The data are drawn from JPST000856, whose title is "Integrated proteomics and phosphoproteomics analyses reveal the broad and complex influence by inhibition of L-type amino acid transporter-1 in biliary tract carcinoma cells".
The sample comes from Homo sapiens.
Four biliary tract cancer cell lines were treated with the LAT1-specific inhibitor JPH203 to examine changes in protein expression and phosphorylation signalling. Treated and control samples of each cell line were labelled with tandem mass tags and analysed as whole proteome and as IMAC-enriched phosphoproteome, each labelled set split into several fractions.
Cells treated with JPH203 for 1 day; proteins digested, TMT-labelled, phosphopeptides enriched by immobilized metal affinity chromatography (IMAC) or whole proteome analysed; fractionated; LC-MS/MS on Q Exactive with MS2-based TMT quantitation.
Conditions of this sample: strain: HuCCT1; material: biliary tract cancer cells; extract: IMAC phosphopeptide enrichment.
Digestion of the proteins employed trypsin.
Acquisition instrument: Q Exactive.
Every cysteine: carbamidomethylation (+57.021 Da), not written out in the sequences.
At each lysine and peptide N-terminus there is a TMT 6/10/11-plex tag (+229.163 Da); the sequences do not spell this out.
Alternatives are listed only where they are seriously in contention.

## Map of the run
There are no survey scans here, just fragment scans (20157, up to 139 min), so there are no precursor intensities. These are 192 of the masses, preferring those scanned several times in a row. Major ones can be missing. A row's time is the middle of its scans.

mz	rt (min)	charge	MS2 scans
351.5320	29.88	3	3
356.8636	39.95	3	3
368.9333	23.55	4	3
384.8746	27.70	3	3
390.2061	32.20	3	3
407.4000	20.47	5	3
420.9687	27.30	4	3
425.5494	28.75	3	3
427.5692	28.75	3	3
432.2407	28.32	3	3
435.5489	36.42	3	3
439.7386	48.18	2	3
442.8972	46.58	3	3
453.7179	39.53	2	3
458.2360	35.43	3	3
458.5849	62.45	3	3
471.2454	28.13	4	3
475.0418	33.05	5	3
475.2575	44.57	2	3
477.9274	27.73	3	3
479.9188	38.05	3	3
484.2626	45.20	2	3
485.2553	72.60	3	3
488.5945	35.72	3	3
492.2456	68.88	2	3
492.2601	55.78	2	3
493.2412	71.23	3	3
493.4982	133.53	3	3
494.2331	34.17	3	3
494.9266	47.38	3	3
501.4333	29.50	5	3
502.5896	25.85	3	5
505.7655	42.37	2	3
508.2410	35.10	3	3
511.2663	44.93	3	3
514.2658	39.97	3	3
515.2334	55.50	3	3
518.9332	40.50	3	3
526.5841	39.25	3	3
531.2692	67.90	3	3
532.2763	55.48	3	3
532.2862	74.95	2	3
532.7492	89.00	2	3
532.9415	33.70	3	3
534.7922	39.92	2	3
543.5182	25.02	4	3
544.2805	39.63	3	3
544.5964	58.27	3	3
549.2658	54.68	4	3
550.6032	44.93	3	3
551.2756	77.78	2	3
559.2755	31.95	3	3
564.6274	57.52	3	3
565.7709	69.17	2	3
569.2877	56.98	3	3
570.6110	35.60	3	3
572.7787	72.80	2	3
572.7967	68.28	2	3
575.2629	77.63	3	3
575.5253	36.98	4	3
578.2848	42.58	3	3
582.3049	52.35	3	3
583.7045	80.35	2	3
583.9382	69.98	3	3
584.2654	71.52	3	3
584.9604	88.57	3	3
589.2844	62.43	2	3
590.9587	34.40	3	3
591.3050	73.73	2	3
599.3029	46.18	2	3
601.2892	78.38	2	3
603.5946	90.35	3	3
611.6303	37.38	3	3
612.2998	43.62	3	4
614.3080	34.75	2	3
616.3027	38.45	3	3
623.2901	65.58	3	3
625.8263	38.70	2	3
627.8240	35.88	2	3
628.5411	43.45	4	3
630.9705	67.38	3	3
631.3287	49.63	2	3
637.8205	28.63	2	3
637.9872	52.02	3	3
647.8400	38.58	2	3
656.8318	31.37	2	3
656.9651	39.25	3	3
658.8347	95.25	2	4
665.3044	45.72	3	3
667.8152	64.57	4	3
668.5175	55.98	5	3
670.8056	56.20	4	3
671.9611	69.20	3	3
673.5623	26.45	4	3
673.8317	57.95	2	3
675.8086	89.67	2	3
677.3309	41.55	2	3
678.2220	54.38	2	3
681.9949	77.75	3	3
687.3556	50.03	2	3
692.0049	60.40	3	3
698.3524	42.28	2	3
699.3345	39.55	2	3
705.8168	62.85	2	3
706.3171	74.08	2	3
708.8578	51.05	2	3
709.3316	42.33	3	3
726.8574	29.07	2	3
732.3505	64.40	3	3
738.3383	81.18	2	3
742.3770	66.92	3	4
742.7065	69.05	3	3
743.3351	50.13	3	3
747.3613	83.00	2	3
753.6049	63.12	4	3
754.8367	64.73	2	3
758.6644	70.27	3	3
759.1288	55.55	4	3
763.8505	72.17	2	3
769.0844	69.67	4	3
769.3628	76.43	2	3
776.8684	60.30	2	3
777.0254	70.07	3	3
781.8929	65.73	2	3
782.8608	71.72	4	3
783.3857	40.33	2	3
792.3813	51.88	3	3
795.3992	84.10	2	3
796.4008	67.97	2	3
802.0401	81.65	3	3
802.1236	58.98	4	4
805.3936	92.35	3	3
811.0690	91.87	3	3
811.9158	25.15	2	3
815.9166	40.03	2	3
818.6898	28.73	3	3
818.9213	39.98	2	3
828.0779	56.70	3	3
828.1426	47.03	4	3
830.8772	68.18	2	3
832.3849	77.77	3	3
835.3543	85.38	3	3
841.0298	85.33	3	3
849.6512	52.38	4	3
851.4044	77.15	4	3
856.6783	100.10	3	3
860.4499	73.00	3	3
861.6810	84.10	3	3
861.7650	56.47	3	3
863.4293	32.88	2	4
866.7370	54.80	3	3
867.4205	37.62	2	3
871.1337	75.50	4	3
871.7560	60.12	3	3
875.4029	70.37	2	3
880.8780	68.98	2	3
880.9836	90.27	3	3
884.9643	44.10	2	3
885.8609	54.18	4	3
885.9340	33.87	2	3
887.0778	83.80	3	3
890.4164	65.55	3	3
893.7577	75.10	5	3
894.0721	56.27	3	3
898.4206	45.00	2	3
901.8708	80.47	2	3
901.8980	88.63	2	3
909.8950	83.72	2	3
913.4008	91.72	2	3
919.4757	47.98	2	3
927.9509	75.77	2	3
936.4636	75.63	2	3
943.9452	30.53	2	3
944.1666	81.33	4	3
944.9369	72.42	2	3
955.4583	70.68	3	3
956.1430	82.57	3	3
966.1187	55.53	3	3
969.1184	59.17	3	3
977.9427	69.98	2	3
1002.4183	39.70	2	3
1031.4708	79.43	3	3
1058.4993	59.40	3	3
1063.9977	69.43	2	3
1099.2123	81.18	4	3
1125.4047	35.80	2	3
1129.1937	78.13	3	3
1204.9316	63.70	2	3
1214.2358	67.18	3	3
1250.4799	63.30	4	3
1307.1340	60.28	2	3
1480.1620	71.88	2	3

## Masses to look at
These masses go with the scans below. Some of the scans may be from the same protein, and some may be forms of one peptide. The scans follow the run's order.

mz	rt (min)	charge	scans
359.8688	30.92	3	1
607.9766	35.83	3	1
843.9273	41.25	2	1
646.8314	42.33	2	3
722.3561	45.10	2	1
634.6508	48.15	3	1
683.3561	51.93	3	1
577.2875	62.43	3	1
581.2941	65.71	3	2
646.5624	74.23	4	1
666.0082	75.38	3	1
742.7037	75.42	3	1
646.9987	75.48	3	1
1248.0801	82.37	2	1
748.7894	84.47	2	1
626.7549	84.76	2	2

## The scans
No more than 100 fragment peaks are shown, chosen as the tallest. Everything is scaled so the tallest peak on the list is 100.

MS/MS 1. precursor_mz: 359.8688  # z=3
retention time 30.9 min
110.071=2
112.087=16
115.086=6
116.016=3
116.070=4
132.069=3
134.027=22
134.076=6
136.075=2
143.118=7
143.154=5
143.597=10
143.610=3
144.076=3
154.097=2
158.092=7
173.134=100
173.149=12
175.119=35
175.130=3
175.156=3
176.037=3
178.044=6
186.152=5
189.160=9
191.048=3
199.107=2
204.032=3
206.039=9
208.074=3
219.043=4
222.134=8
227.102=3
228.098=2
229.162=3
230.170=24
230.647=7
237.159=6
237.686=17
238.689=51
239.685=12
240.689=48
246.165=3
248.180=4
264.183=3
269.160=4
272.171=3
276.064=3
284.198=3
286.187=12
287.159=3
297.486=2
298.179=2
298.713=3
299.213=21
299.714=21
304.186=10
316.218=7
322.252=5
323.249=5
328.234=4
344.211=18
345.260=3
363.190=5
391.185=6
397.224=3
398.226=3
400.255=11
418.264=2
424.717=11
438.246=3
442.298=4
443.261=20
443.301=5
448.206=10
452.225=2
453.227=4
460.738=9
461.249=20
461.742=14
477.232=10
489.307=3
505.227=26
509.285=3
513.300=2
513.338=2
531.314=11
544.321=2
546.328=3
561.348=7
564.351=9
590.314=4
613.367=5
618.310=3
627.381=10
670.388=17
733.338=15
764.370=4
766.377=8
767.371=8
Peptide matches: no reliable match

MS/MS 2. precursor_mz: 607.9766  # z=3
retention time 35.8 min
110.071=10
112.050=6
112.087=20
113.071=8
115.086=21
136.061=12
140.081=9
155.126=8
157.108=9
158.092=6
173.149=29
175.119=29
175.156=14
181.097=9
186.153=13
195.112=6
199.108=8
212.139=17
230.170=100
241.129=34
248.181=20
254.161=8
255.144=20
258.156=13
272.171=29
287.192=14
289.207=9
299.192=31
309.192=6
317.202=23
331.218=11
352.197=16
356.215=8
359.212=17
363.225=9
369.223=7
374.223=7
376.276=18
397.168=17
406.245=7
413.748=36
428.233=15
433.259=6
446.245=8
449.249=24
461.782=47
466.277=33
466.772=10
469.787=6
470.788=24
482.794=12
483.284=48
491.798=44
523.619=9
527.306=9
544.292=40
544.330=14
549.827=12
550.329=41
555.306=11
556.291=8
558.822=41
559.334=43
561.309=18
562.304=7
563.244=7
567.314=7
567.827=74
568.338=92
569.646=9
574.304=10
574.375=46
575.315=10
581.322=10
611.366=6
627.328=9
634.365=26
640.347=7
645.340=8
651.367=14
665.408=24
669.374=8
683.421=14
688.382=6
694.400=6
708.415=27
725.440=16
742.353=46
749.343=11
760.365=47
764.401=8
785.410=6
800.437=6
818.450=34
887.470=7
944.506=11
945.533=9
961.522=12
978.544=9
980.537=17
Peptide matches:
- ESAGADT[+79.9663]RPTVRPR - secure
Peak identities: 112.087 [immonium R-NH3]; 157.108 [y1-H2O]; 158.092 [y1-NH3]; 175.119 [y1]; 230.170 [tag ion]; 254.161 [y2-H2O]; 255.144 [y2-NH3]; 272.171 [y2]; 331.218 [a1]; 359.212 [b1]; 363.225 [y6++]; 428.233 [b2-H2O]; 446.245 [b2]; 482.794 [y8-H3PO4++]; 556.291 [b4-H2O]; 574.304 [b4]; 575.315 [p-H3PO4+++]; 611.366 [y5-NH3]; 627.328 [b5-H2O]; 645.340 [b5]; 708.415 [y6-NH3]; 725.440 [y6]; 742.353 [b6-H2O]; 760.365 [b6]

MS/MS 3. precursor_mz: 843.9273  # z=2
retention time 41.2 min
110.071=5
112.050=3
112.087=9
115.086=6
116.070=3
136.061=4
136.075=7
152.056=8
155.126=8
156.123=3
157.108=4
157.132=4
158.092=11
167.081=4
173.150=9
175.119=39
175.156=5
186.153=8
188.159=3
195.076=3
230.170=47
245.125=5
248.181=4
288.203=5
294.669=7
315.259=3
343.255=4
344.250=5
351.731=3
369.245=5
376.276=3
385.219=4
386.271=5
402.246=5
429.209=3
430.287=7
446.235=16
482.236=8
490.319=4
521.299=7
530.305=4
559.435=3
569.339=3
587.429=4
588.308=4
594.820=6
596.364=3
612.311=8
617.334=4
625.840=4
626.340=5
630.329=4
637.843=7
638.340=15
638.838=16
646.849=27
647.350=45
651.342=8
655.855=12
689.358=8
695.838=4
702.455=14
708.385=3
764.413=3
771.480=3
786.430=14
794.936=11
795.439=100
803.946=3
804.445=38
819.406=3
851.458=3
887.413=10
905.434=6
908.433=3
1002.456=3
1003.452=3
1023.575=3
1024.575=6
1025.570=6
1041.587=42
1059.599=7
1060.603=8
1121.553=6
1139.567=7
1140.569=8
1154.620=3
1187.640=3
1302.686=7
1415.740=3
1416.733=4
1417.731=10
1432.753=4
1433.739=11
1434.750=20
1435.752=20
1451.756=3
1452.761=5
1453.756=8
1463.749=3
Peptide matches:
- KDS[+79.9663]ETGENIR - secure
Peak identities: 112.087 [immonium R-NH3]; 157.108 [y1-H2O]; 158.092 [y1-NH3]; 175.119 [y1]; 230.170 [tag ion]; 288.203 [y2]; 385.219 [y3-NH3]; 402.246 [y3]; 559.435 [a1]; 587.429 [b1]; 588.308 [y5]; 651.342 [b8-H3PO4++]; 689.358 [y6]; 702.455 [b2]; 771.480 [b3-H3PO4]; 794.936 [p-H3PO4++]; 887.413 [y8-H3PO4]; 1002.456 [y9-H3PO4]; 1003.452 [y9-H3PO4 iso1]; 1187.640 [b7-H3PO4]

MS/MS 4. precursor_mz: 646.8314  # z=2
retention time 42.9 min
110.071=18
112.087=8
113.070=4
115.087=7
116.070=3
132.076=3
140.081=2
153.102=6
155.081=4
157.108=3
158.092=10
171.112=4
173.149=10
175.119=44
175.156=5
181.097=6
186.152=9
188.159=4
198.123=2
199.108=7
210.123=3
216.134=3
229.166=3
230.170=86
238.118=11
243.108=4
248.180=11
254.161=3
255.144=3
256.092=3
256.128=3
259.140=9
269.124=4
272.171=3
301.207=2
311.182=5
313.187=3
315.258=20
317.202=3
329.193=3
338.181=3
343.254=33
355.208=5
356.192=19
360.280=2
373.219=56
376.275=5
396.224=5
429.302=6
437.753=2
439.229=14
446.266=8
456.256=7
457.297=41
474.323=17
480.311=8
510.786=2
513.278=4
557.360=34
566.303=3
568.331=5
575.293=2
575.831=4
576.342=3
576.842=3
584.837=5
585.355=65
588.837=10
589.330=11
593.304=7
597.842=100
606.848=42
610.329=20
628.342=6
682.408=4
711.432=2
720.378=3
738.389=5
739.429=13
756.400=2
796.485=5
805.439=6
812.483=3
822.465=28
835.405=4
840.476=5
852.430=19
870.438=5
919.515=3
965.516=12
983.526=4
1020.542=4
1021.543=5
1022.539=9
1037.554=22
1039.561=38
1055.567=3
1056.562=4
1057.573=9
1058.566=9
Peptide matches:
- LNQPGT[+79.9663]PTR - secure
Peak identities: 112.087 [immonium R-NH3]; 155.081 [internal-PG]; 157.108 [y1-H2O]; 158.092 [y1-NH3]; 171.112 [internal-PT-CO]; 175.119 [y1]; 181.097 [internal-PT-H2O]; 199.108 [internal-PT]; 230.170 [tag ion]; 243.108 [internal-NQ]; 259.140 [y2-NH3]; 315.258 [a1]; 343.254 [b1]; 355.208 [y3-H2O]; 356.192 [y3-NH3]; 373.219 [y3]; 429.302 [a2]; 456.256 [y4-H3PO4]; 457.297 [b2]; 513.278 [y5-H3PO4]; 557.360 [a3]; 568.331 [b3-NH3]; 585.355 [b3]; 597.842 [p-H3PO4++]; 610.329 [y6-H3PO4]; 682.408 [b4]; 711.432 [a5]; 738.389 [y7-H3PO4]; 739.429 [b5]; 822.465 [b6-H3PO4]; 852.430 [y8-H3PO4]; 919.515 [b7-H3PO4]

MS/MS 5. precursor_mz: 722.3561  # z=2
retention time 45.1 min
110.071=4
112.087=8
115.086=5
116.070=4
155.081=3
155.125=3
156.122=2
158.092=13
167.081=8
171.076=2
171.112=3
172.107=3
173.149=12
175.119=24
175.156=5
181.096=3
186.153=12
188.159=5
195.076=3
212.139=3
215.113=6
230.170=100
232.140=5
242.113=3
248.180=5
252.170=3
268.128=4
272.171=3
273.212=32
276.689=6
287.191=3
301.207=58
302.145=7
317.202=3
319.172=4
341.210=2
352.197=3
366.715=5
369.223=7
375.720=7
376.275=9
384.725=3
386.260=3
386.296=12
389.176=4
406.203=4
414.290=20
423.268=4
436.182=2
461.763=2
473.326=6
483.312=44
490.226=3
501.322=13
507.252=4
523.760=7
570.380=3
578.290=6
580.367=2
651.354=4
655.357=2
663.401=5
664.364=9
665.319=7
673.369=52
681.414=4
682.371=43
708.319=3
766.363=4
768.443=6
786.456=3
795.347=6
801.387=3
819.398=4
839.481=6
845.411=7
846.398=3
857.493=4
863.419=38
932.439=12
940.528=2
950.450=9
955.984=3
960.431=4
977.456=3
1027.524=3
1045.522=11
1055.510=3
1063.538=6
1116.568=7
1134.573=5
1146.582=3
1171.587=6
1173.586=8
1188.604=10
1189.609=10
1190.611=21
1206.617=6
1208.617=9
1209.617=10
Peptide matches:
- AIS[+79.9663]PTSATSSGR - secure
Peak identities: 112.087 [immonium R-NH3]; 158.092 [y1-NH3]; 175.119 [y1]; 215.113 [y2-NH3]; 230.170 [tag ion]; 232.140 [y2]; 273.212 [a1]; 301.207 [b1]; 302.145 [y3-NH3]; 319.172 [y3]; 386.296 [a2]; 389.176 [y4-NH3]; 406.203 [y4]; 414.290 [b2]; 483.312 [b3-H3PO4]; 490.226 [y5-NH3]; 507.252 [y5]; 578.290 [y6]; 580.367 [b4-H3PO4]; 665.319 [y7]; 673.369 [p-H3PO4++]; 681.414 [b5-H3PO4]; 766.363 [y8]; 768.443 [b6-H3PO4]; 839.481 [b7-H3PO4]; 845.411 [y9-H2O]; 846.398 [y9-NH3]; 863.419 [y9]; 932.439 [y10-H3PO4]; 940.528 [b8-H3PO4]; 1045.522 [y11-H3PO4]

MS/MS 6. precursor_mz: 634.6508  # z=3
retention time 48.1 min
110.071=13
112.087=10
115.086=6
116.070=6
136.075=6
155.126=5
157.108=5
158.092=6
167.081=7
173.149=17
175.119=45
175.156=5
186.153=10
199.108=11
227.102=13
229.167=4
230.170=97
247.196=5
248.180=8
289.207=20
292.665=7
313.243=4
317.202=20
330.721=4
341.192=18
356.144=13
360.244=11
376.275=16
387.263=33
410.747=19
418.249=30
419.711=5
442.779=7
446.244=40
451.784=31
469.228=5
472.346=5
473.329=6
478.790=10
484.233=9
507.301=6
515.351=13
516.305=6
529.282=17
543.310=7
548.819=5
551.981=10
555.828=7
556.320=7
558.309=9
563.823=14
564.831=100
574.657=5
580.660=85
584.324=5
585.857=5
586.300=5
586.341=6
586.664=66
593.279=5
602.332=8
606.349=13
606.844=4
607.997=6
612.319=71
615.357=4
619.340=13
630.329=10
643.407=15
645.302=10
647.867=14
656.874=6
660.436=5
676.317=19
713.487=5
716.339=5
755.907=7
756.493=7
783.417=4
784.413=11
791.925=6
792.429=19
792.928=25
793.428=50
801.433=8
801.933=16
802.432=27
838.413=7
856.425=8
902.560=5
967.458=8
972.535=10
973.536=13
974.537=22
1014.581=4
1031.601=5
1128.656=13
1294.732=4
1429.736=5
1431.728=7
Peptide matches:
- SEM[+15.9949]T[+79.9663]PEELQKR - secure
Peak identities: 112.087 [immonium R-NH3]; 157.108 [y1-H2O]; 158.092 [y1-NH3]; 175.119 [y1]; 230.170 [tag ion]; 289.207 [a1]; 317.202 [b1]; 330.721 [y3++]; 356.144 [internal-PEE]; 387.263 [y4++]; 418.249 [a2]; 442.779 [y5-H2O++]; 446.244 [b2]; 451.784 [y5++]; 469.228 [internal-PEEL]; 507.301 [y6-H2O++]; 515.351 [y2-NH3]; 516.305 [y6++]; 529.282 [b3-CH4SO]; 555.828 [y7-H2O++]; 556.320 [y7-NH3++]; 564.831 [y7++]; 593.279 [b3]; 606.349 [y8-H3PO4++]; 643.407 [y3-NH3]; 660.436 [y3]; 676.317 [b4-H3PO4]; 756.493 [y4-NH3]; 902.560 [y5]; 1014.581 [y6-NH3]; 1031.601 [y6]; 1128.656 [y7]

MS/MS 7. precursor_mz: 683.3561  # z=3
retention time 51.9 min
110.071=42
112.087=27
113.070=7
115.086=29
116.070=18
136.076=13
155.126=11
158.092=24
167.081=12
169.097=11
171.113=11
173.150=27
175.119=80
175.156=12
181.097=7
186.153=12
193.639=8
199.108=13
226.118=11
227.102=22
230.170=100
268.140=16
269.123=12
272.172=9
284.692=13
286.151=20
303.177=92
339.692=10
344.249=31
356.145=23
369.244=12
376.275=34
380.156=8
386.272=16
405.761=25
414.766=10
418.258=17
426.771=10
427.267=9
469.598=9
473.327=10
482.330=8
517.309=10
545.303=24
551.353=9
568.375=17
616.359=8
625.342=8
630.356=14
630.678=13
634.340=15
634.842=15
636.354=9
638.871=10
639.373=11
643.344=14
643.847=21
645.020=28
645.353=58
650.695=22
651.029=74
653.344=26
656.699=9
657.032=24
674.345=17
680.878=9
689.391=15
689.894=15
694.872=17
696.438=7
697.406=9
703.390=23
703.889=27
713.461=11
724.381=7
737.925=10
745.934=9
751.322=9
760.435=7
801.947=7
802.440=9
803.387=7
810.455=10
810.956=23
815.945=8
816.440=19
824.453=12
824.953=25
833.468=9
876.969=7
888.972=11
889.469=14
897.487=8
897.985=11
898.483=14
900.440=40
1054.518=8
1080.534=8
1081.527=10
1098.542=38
Peptide matches:
- RLS[+79.9663]QRPTPEELEQR - secure
Peak identities: 112.087 [immonium R-NH3]; 158.092 [y1-NH3]; 175.119 [y1]; 193.639 [b1++]; 230.170 [tag ion]; 284.692 [b3-H3PO4++]; 286.151 [y2-NH3]; 303.177 [y2]; 356.145 [internal-PEE]; 386.272 [b1]; 426.771 [b5-H3PO4++]; 482.330 [b2-NH3]; 545.303 [y4]; 568.375 [b3-H3PO4]; 638.871 [b9-H3PO4++]; 639.373 [b9-H3PO4++ iso1]; 650.695 [p-H3PO4+++]; 674.345 [y5]; 696.438 [b4-H3PO4]; 703.390 [b10-H3PO4++]; 703.889 [b10-H3PO4++ iso1]; 803.387 [y6]; 824.453 [b12-H3PO4++]; 900.440 [y7]; 1080.534 [y9-H2O]; 1098.542 [y9]

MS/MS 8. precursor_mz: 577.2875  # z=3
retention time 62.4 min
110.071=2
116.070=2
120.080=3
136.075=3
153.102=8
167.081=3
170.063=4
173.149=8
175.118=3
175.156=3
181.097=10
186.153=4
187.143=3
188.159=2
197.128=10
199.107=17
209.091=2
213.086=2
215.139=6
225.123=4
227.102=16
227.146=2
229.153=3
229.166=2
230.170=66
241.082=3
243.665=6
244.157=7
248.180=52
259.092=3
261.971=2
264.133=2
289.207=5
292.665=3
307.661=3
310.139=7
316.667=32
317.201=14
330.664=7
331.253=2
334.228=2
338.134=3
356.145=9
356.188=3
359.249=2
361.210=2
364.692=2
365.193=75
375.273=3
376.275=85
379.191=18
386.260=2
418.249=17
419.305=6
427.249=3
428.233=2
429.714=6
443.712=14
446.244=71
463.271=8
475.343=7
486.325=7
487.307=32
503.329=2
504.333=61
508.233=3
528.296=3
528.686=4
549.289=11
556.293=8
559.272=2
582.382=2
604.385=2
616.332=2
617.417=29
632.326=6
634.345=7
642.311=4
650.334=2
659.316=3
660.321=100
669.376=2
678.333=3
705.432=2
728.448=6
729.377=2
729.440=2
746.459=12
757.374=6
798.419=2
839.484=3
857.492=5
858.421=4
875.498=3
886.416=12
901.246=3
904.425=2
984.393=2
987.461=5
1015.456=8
Peptide matches:
- SEMT[+79.9663]PEELQK - secure
Peak identities: 199.107 [internal-PE-CO]; 209.091 [internal-PE-H2O]; 227.102 [internal-PE]; 230.170 [tag ion]; 241.082 [internal-EE-H2O]; 244.157 [y2-NH3++]; 259.092 [internal-EE]; 289.207 [a1]; 317.201 [b1]; 338.134 [internal-PEE-H2O]; 356.145 [internal-PEE]; 359.249 [y1-NH3]; 376.275 [y1]; 418.249 [a2]; 428.233 [b2-H2O]; 446.244 [b2]; 486.325 [y2-H2O]; 487.307 [y2-NH3]; 504.333 [y2]; 528.296 [y7-H3PO4++]; 549.289 [a3]; 559.272 [b3-H2O]; 617.417 [y3]; 660.321 [b4-H3PO4]; 728.448 [y4-H2O]; 746.459 [y4]; 757.374 [b5-H3PO4]; 857.492 [y5-H2O]; 875.498 [y5]; 886.416 [b6-H3PO4]; 984.393 [b6]; 1015.456 [b7-H3PO4]

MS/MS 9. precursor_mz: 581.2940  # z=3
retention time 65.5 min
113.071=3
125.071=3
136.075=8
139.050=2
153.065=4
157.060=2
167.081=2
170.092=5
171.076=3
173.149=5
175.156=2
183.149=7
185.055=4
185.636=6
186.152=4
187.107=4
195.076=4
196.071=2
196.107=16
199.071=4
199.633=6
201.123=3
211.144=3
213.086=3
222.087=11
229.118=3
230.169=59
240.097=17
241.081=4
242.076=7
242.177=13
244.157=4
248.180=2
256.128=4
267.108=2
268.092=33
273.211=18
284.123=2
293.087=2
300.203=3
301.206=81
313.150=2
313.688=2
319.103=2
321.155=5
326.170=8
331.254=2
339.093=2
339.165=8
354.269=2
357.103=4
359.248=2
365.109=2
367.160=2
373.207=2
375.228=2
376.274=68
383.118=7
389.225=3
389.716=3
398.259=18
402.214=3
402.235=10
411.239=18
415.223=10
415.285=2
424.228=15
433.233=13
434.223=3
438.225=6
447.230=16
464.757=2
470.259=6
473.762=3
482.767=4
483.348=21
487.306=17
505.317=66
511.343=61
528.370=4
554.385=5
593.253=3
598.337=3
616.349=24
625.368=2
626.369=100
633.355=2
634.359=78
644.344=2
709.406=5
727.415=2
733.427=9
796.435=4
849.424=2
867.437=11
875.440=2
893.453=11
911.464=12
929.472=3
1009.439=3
Peptide matches:
- APIDTS[+79.9663]DVEEK - probable
- APIDT[+79.9663]SDVEEK - outside chance
Localization is not certain.
Peak identities (top candidate): 183.149 [internal-PI-CO]; 201.123 [internal-ID-CO]; 211.144 [internal-PI]; 229.118 [internal-ID]; 230.169 [tag ion]; 244.157 [y2-H2O++]; 273.211 [a1]; 301.206 [b1]; 326.170 [internal-PID]; 359.248 [y1-NH3]; 376.274 [y1]; 398.259 [b2]; 483.348 [a3]; 487.306 [y2-H2O]; 505.317 [y2]; 511.343 [b3]; 616.349 [y3-H2O]; 626.369 [b4]; 634.359 [y3]; 709.406 [b5-H2O]; 727.415 [b5]; 733.427 [y4]; 796.435 [b6-H3PO4]; 911.464 [b7-H3PO4]; 1009.439 [b7]

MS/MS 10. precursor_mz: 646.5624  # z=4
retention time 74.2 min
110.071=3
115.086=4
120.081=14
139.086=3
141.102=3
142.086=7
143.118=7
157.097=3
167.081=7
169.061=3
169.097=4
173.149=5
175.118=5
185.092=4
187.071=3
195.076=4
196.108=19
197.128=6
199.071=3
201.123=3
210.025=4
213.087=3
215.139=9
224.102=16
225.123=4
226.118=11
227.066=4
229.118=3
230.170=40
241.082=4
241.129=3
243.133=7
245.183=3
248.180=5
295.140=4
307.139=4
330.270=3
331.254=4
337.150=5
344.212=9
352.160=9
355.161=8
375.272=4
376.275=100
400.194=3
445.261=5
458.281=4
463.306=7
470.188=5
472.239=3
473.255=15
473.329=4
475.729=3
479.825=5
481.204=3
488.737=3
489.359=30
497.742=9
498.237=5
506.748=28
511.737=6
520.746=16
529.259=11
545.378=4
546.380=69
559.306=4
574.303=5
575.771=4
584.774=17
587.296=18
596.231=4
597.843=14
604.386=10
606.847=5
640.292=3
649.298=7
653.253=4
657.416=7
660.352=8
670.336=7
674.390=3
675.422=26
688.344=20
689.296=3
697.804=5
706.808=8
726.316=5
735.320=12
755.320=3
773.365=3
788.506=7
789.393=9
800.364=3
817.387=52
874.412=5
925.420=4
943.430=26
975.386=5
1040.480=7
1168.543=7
Peptide matches:
- NENTEGS[+79.9663]PQEDGVELEGLK - secure
Peak identities: 157.097 [internal-GV]; 169.061 [internal-EG-H2O]; 187.071 [internal-EG]; 201.123 [internal-VE-CO]; 215.139 [internal-EL-CO]; 225.123 [internal-EL-H2O]; 226.118 [internal-PQ]; 229.118 [internal-VE]; 230.170 [tag ion]; 243.133 [internal-EL]; 245.183 [y2++]; 337.150 [internal-PQE-H2O]; 344.212 [b1]; 355.161 [internal-PQE]; 376.275 [y1]; 445.261 [a2]; 470.188 [internal-PQED]; 473.255 [b2]; 489.359 [y2]; 546.380 [y3]; 559.306 [a3]; 587.296 [b3]; 657.416 [y4-H2O]; 660.352 [a4]; 670.336 [b4-H2O]; 675.422 [y4]; 688.344 [b4]; 788.506 [y5]; 789.393 [a5]; 800.364 [b5-NH3]; 817.387 [b5]; 874.412 [b6]; 943.430 [b7-H3PO4]; 1040.480 [b8-H3PO4]; 1168.543 [b9-H3PO4]

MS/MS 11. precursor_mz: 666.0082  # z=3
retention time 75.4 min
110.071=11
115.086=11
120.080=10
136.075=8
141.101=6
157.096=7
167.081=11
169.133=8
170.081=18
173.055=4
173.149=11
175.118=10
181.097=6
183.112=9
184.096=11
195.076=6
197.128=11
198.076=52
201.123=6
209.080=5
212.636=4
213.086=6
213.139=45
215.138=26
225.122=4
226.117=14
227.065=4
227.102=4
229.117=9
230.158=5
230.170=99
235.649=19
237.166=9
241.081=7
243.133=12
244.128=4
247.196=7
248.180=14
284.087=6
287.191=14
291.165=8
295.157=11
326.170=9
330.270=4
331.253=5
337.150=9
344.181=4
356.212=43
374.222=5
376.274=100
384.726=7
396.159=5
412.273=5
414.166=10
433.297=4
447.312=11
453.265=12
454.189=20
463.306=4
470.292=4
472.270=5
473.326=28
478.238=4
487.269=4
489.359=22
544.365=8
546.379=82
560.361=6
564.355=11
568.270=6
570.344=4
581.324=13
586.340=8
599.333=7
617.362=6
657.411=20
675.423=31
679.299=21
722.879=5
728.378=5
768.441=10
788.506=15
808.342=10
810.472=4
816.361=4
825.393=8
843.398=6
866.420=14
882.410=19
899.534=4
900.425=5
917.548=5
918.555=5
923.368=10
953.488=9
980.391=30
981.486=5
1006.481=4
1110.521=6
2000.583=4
Relative to scan 10, the neutral mass is about 587.22 Da lighter. Shared peaks include scan 10's y1, y2, y3, y4 and y5. Shifted by that mass: that scan's b6 to 287.191 (b1 here).
Peptide matches:
- GS[+79.9663]PQEDGVELEGLK - secure
Peak identities: 230.170 [tag ion]; 287.191 [b1]; 356.212 [b2-H3PO4]; 376.274 [y1]; 453.265 [b3-H3PO4]; 454.189 [b2]; 489.359 [y2]; 546.379 [y3]; 581.324 [b4-H3PO4]; 657.411 [y4-H2O]; 675.423 [y4]; 679.299 [b4]; 788.506 [y5]; 808.342 [b5]; 825.393 [b6-H3PO4]; 882.410 [b7-H3PO4]; 899.534 [y6-H2O]; 917.548 [y6]; 918.555 [y6 iso1]; 923.368 [b6]; 980.391 [b7]; 981.486 [b8-H3PO4]; 1110.521 [b9-H3PO4]

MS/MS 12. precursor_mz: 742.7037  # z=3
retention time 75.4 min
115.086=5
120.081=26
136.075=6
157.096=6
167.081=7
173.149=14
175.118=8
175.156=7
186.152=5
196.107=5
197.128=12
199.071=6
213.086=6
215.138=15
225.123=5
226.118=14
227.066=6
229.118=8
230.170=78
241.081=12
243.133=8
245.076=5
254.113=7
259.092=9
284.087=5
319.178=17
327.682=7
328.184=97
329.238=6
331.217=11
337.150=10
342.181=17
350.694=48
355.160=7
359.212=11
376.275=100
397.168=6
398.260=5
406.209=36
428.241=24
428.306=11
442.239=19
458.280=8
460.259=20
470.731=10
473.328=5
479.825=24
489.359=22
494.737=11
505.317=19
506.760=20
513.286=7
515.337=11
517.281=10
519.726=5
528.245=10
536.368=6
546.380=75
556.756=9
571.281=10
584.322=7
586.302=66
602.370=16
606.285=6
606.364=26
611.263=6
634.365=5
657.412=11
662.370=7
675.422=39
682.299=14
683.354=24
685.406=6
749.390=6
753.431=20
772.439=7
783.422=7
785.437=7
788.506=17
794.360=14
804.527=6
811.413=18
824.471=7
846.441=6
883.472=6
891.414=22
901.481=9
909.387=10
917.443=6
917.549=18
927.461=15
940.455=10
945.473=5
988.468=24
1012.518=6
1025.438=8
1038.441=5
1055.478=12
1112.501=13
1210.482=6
Relative to scan 11, the neutral mass is about 230.09 Da heavier. Shared peaks include scan 11's y1, y2, y3, y4, y5 and y6. Moved by the same mass: that scan's b1 to 517.281 (b3 here), b4 to 909.387 (b6 here), b5 to 1038.441 (b7 here), b7 to 1210.482 (b9 here).
Peptide matches:
- TEGS[+79.9663]PQEDGVELEGLK - secure
Peak identities: 230.170 [tag ion]; 331.217 [b1]; 337.150 [internal-PQE-H2O]; 355.160 [internal-PQE]; 376.275 [y1]; 460.259 [b2]; 489.359 [y2]; 517.281 [b3]; 546.380 [y3]; 586.302 [b4-H3PO4]; 657.412 [y4-H2O]; 675.422 [y4]; 683.354 [b5-H3PO4]; 788.506 [y5]; 811.413 [b6-H3PO4]; 909.387 [b6]; 917.549 [y6]; 940.455 [b7-H3PO4]; 1038.441 [b7]; 1055.478 [b8-H3PO4]; 1112.501 [b9-H3PO4]; 1210.482 [b9]

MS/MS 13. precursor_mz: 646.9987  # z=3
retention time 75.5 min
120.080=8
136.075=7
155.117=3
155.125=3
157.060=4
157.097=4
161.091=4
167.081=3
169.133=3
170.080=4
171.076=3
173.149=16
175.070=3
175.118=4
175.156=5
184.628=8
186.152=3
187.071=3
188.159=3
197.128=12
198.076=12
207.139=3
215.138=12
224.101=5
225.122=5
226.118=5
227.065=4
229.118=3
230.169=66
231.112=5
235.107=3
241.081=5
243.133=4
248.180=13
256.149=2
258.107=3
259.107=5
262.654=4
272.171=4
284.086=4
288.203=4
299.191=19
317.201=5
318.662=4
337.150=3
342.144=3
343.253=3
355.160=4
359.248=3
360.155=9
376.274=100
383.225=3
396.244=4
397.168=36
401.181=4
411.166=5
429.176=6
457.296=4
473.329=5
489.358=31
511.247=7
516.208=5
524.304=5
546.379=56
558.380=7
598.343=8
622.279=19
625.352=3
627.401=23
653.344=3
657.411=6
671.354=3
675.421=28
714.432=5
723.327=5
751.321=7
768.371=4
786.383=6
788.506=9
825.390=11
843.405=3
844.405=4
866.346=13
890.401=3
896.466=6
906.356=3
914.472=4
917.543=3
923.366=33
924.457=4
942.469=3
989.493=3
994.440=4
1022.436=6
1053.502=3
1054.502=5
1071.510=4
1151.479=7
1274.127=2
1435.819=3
Against scan 11, the neutral mass is about 57.03 Da lighter. Shared peaks include that scan's y1, y2, y3, y4, y5 and y6. Shifted by that mass: that scan's b2 to 397.168 (b1 here), b4 to 622.279 (b3 here), b5 to 751.321 (b4 here), b6 to 866.346 (b5 here), b7 to 923.366 (b6 here).
Peptide matches:
- S[+79.9663]PQEDGVELEGLK - secure
Peak identities: 157.097 [internal-GV]; 187.071 [internal-EG]; 215.138 [internal-EL-CO]; 225.122 [internal-EL-H2O]; 226.118 [internal-PQ]; 229.118 [internal-VE]; 230.169 [tag ion]; 243.133 [internal-EL]; 258.107 [internal-QE]; 337.150 [internal-PQE-H2O]; 355.160 [internal-PQE]; 359.248 [y1-NH3]; 376.274 [y1]; 396.244 [b2-H3PO4]; 397.168 [b1]; 489.358 [y2]; 524.304 [b3-H3PO4]; 546.379 [y3]; 622.279 [b3]; 653.344 [b4-H3PO4]; 657.411 [y4-H2O]; 675.421 [y4]; 723.327 [a4]; 751.321 [b4]; 768.371 [b5-H3PO4]; 788.506 [y5]; 825.390 [b6-H3PO4]; 866.346 [b5]; 917.543 [y6]; 923.366 [b6]; 924.457 [b7-H3PO4]; 994.440 [a7]; 1022.436 [b7]; 1053.502 [b8-H3PO4]; 1151.479 [b8]

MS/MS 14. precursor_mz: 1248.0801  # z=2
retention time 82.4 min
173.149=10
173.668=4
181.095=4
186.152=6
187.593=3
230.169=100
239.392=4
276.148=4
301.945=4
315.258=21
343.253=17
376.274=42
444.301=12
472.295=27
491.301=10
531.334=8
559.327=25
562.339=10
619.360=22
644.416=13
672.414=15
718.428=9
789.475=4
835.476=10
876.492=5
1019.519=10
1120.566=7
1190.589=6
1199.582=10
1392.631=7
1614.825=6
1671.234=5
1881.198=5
Peptide matches:
- LESLYS[+79.9663]DEEDESAVGADK - secure
Peak identities: 230.169 [tag ion]; 315.258 [a1]; 343.253 [b1]; 376.274 [y1]; 444.301 [a2]; 472.295 [b2]; 491.301 [y2]; 531.334 [a3]; 559.327 [b3]; 562.339 [y3]; 619.360 [y4]; 644.416 [a4]; 672.414 [b4]; 718.428 [y5]; 835.476 [b5]; 876.492 [y7]; 1019.519 [b7-H3PO4]; 1120.566 [y9]; 1392.631 [b10-H3PO4]

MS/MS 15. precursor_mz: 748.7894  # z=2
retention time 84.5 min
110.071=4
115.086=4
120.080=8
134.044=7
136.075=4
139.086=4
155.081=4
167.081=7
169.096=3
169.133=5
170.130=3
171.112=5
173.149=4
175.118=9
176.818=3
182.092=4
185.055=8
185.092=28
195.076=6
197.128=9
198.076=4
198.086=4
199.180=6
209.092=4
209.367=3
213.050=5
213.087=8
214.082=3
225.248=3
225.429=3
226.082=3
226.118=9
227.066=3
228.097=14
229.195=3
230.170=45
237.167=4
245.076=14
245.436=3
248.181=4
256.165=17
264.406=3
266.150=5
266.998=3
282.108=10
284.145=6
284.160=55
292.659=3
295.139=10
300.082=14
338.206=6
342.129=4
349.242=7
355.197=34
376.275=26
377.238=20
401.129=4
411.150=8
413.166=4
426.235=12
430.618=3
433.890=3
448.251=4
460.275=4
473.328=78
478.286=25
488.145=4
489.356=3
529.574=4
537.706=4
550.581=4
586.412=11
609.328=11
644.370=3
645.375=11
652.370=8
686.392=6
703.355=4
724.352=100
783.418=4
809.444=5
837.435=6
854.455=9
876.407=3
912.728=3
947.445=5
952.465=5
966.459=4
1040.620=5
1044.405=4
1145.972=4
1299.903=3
Peptide matches:
- FTMDLDS[+79.9663]DED - secure
Peak identities: 120.080 [immonium F]; 134.044 [y1]; 230.170 [tag ion]; 245.076 [y2-H2O]; 349.242 [a1]; 377.238 [b1]; 460.275 [b2-H2O]; 478.286 [b2]; 609.328 [b3]; 724.352 [b4]; 809.444 [a5]; 837.435 [b5]; 952.465 [b6]

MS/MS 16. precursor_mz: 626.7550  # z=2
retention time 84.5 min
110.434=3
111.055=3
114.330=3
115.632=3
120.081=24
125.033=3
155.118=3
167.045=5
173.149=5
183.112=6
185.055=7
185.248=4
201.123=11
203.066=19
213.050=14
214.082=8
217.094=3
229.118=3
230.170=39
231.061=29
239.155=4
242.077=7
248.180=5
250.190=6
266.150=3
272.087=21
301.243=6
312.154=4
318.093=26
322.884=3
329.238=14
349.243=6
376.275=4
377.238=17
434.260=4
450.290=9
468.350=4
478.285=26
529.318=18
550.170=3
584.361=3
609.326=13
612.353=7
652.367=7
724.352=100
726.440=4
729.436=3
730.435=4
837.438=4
Compared with scan 15, the neutral mass is about 244.07 Da lighter. Shared peaks include scan 15's b1, b2, b3, b4 and b5.
Peptide matches:
- FTMDLDS[+79.9663]D - secure
Peak identities: 120.081 [immonium F]; 201.123 [internal-DL-CO]; 203.066 [y2-H3PO4]; 229.118 [internal-DL]; 230.170 [tag ion]; 318.093 [y3-H3PO4]; 349.243 [a1]; 377.238 [b1]; 450.290 [a2]; 478.285 [b2]; 609.326 [b3]; 724.352 [b4]; 837.438 [b5]

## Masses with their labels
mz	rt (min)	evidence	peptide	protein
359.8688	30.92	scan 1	unknown	-
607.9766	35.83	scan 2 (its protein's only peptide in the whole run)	ESAGADT[+79.9663]RPTVRPR	NDUFS3 (rests on one peptide)
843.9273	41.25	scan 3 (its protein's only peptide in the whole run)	KDS[+79.9663]ETGENIR	HSPA9 (rests on one peptide)
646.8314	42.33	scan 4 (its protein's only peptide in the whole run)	LNQPGT[+79.9663]PTR	MAP2K2 (rests on one peptide)
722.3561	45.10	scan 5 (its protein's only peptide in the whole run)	AIS[+79.9663]PTSATSSGR	MYO5A (rests on one peptide)
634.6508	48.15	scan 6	SEM[+15.9949]T[+79.9663]PEELQKR	SNRPD2
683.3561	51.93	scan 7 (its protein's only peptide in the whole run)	RLS[+79.9663]QRPTPEELEQR	PHACTR4 (rests on one peptide)
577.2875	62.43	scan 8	SEMT[+79.9663]PEELQK	SNRPD2
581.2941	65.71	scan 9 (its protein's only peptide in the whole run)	APIDTS[+79.9663]DVEEK (site uncertain)	EXOSC9 (rests on one peptide)
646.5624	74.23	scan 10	NENTEGS[+79.9663]PQEDGVELEGLK	TOP2A
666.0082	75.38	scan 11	GS[+79.9663]PQEDGVELEGLK	TOP2A
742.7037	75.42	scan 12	TEGS[+79.9663]PQEDGVELEGLK	TOP2A
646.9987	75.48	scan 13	S[+79.9663]PQEDGVELEGLK	TOP2A
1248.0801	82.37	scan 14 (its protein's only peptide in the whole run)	LESLYS[+79.9663]DEEDESAVGADK	SLC12A4 (rests on one peptide)
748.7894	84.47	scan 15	FTMDLDS[+79.9663]DED	TOP2A
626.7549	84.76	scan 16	FTMDLDS[+79.9663]D	TOP2A

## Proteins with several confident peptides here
- Scans 6 and 8: 2 peptides of Small nuclear ribonucleoprotein Sm D2 (SNRPD2, P62316). These scans cover residues 9-19 of its 118 residues.
- Scans 10, 11, 12, 13, 15 and 16: 6 peptides of DNA topoisomerase 2-alpha (TOP2A, P11388). These scans cover residues 1241-1259 and 1326-1335 of its 1531 residues.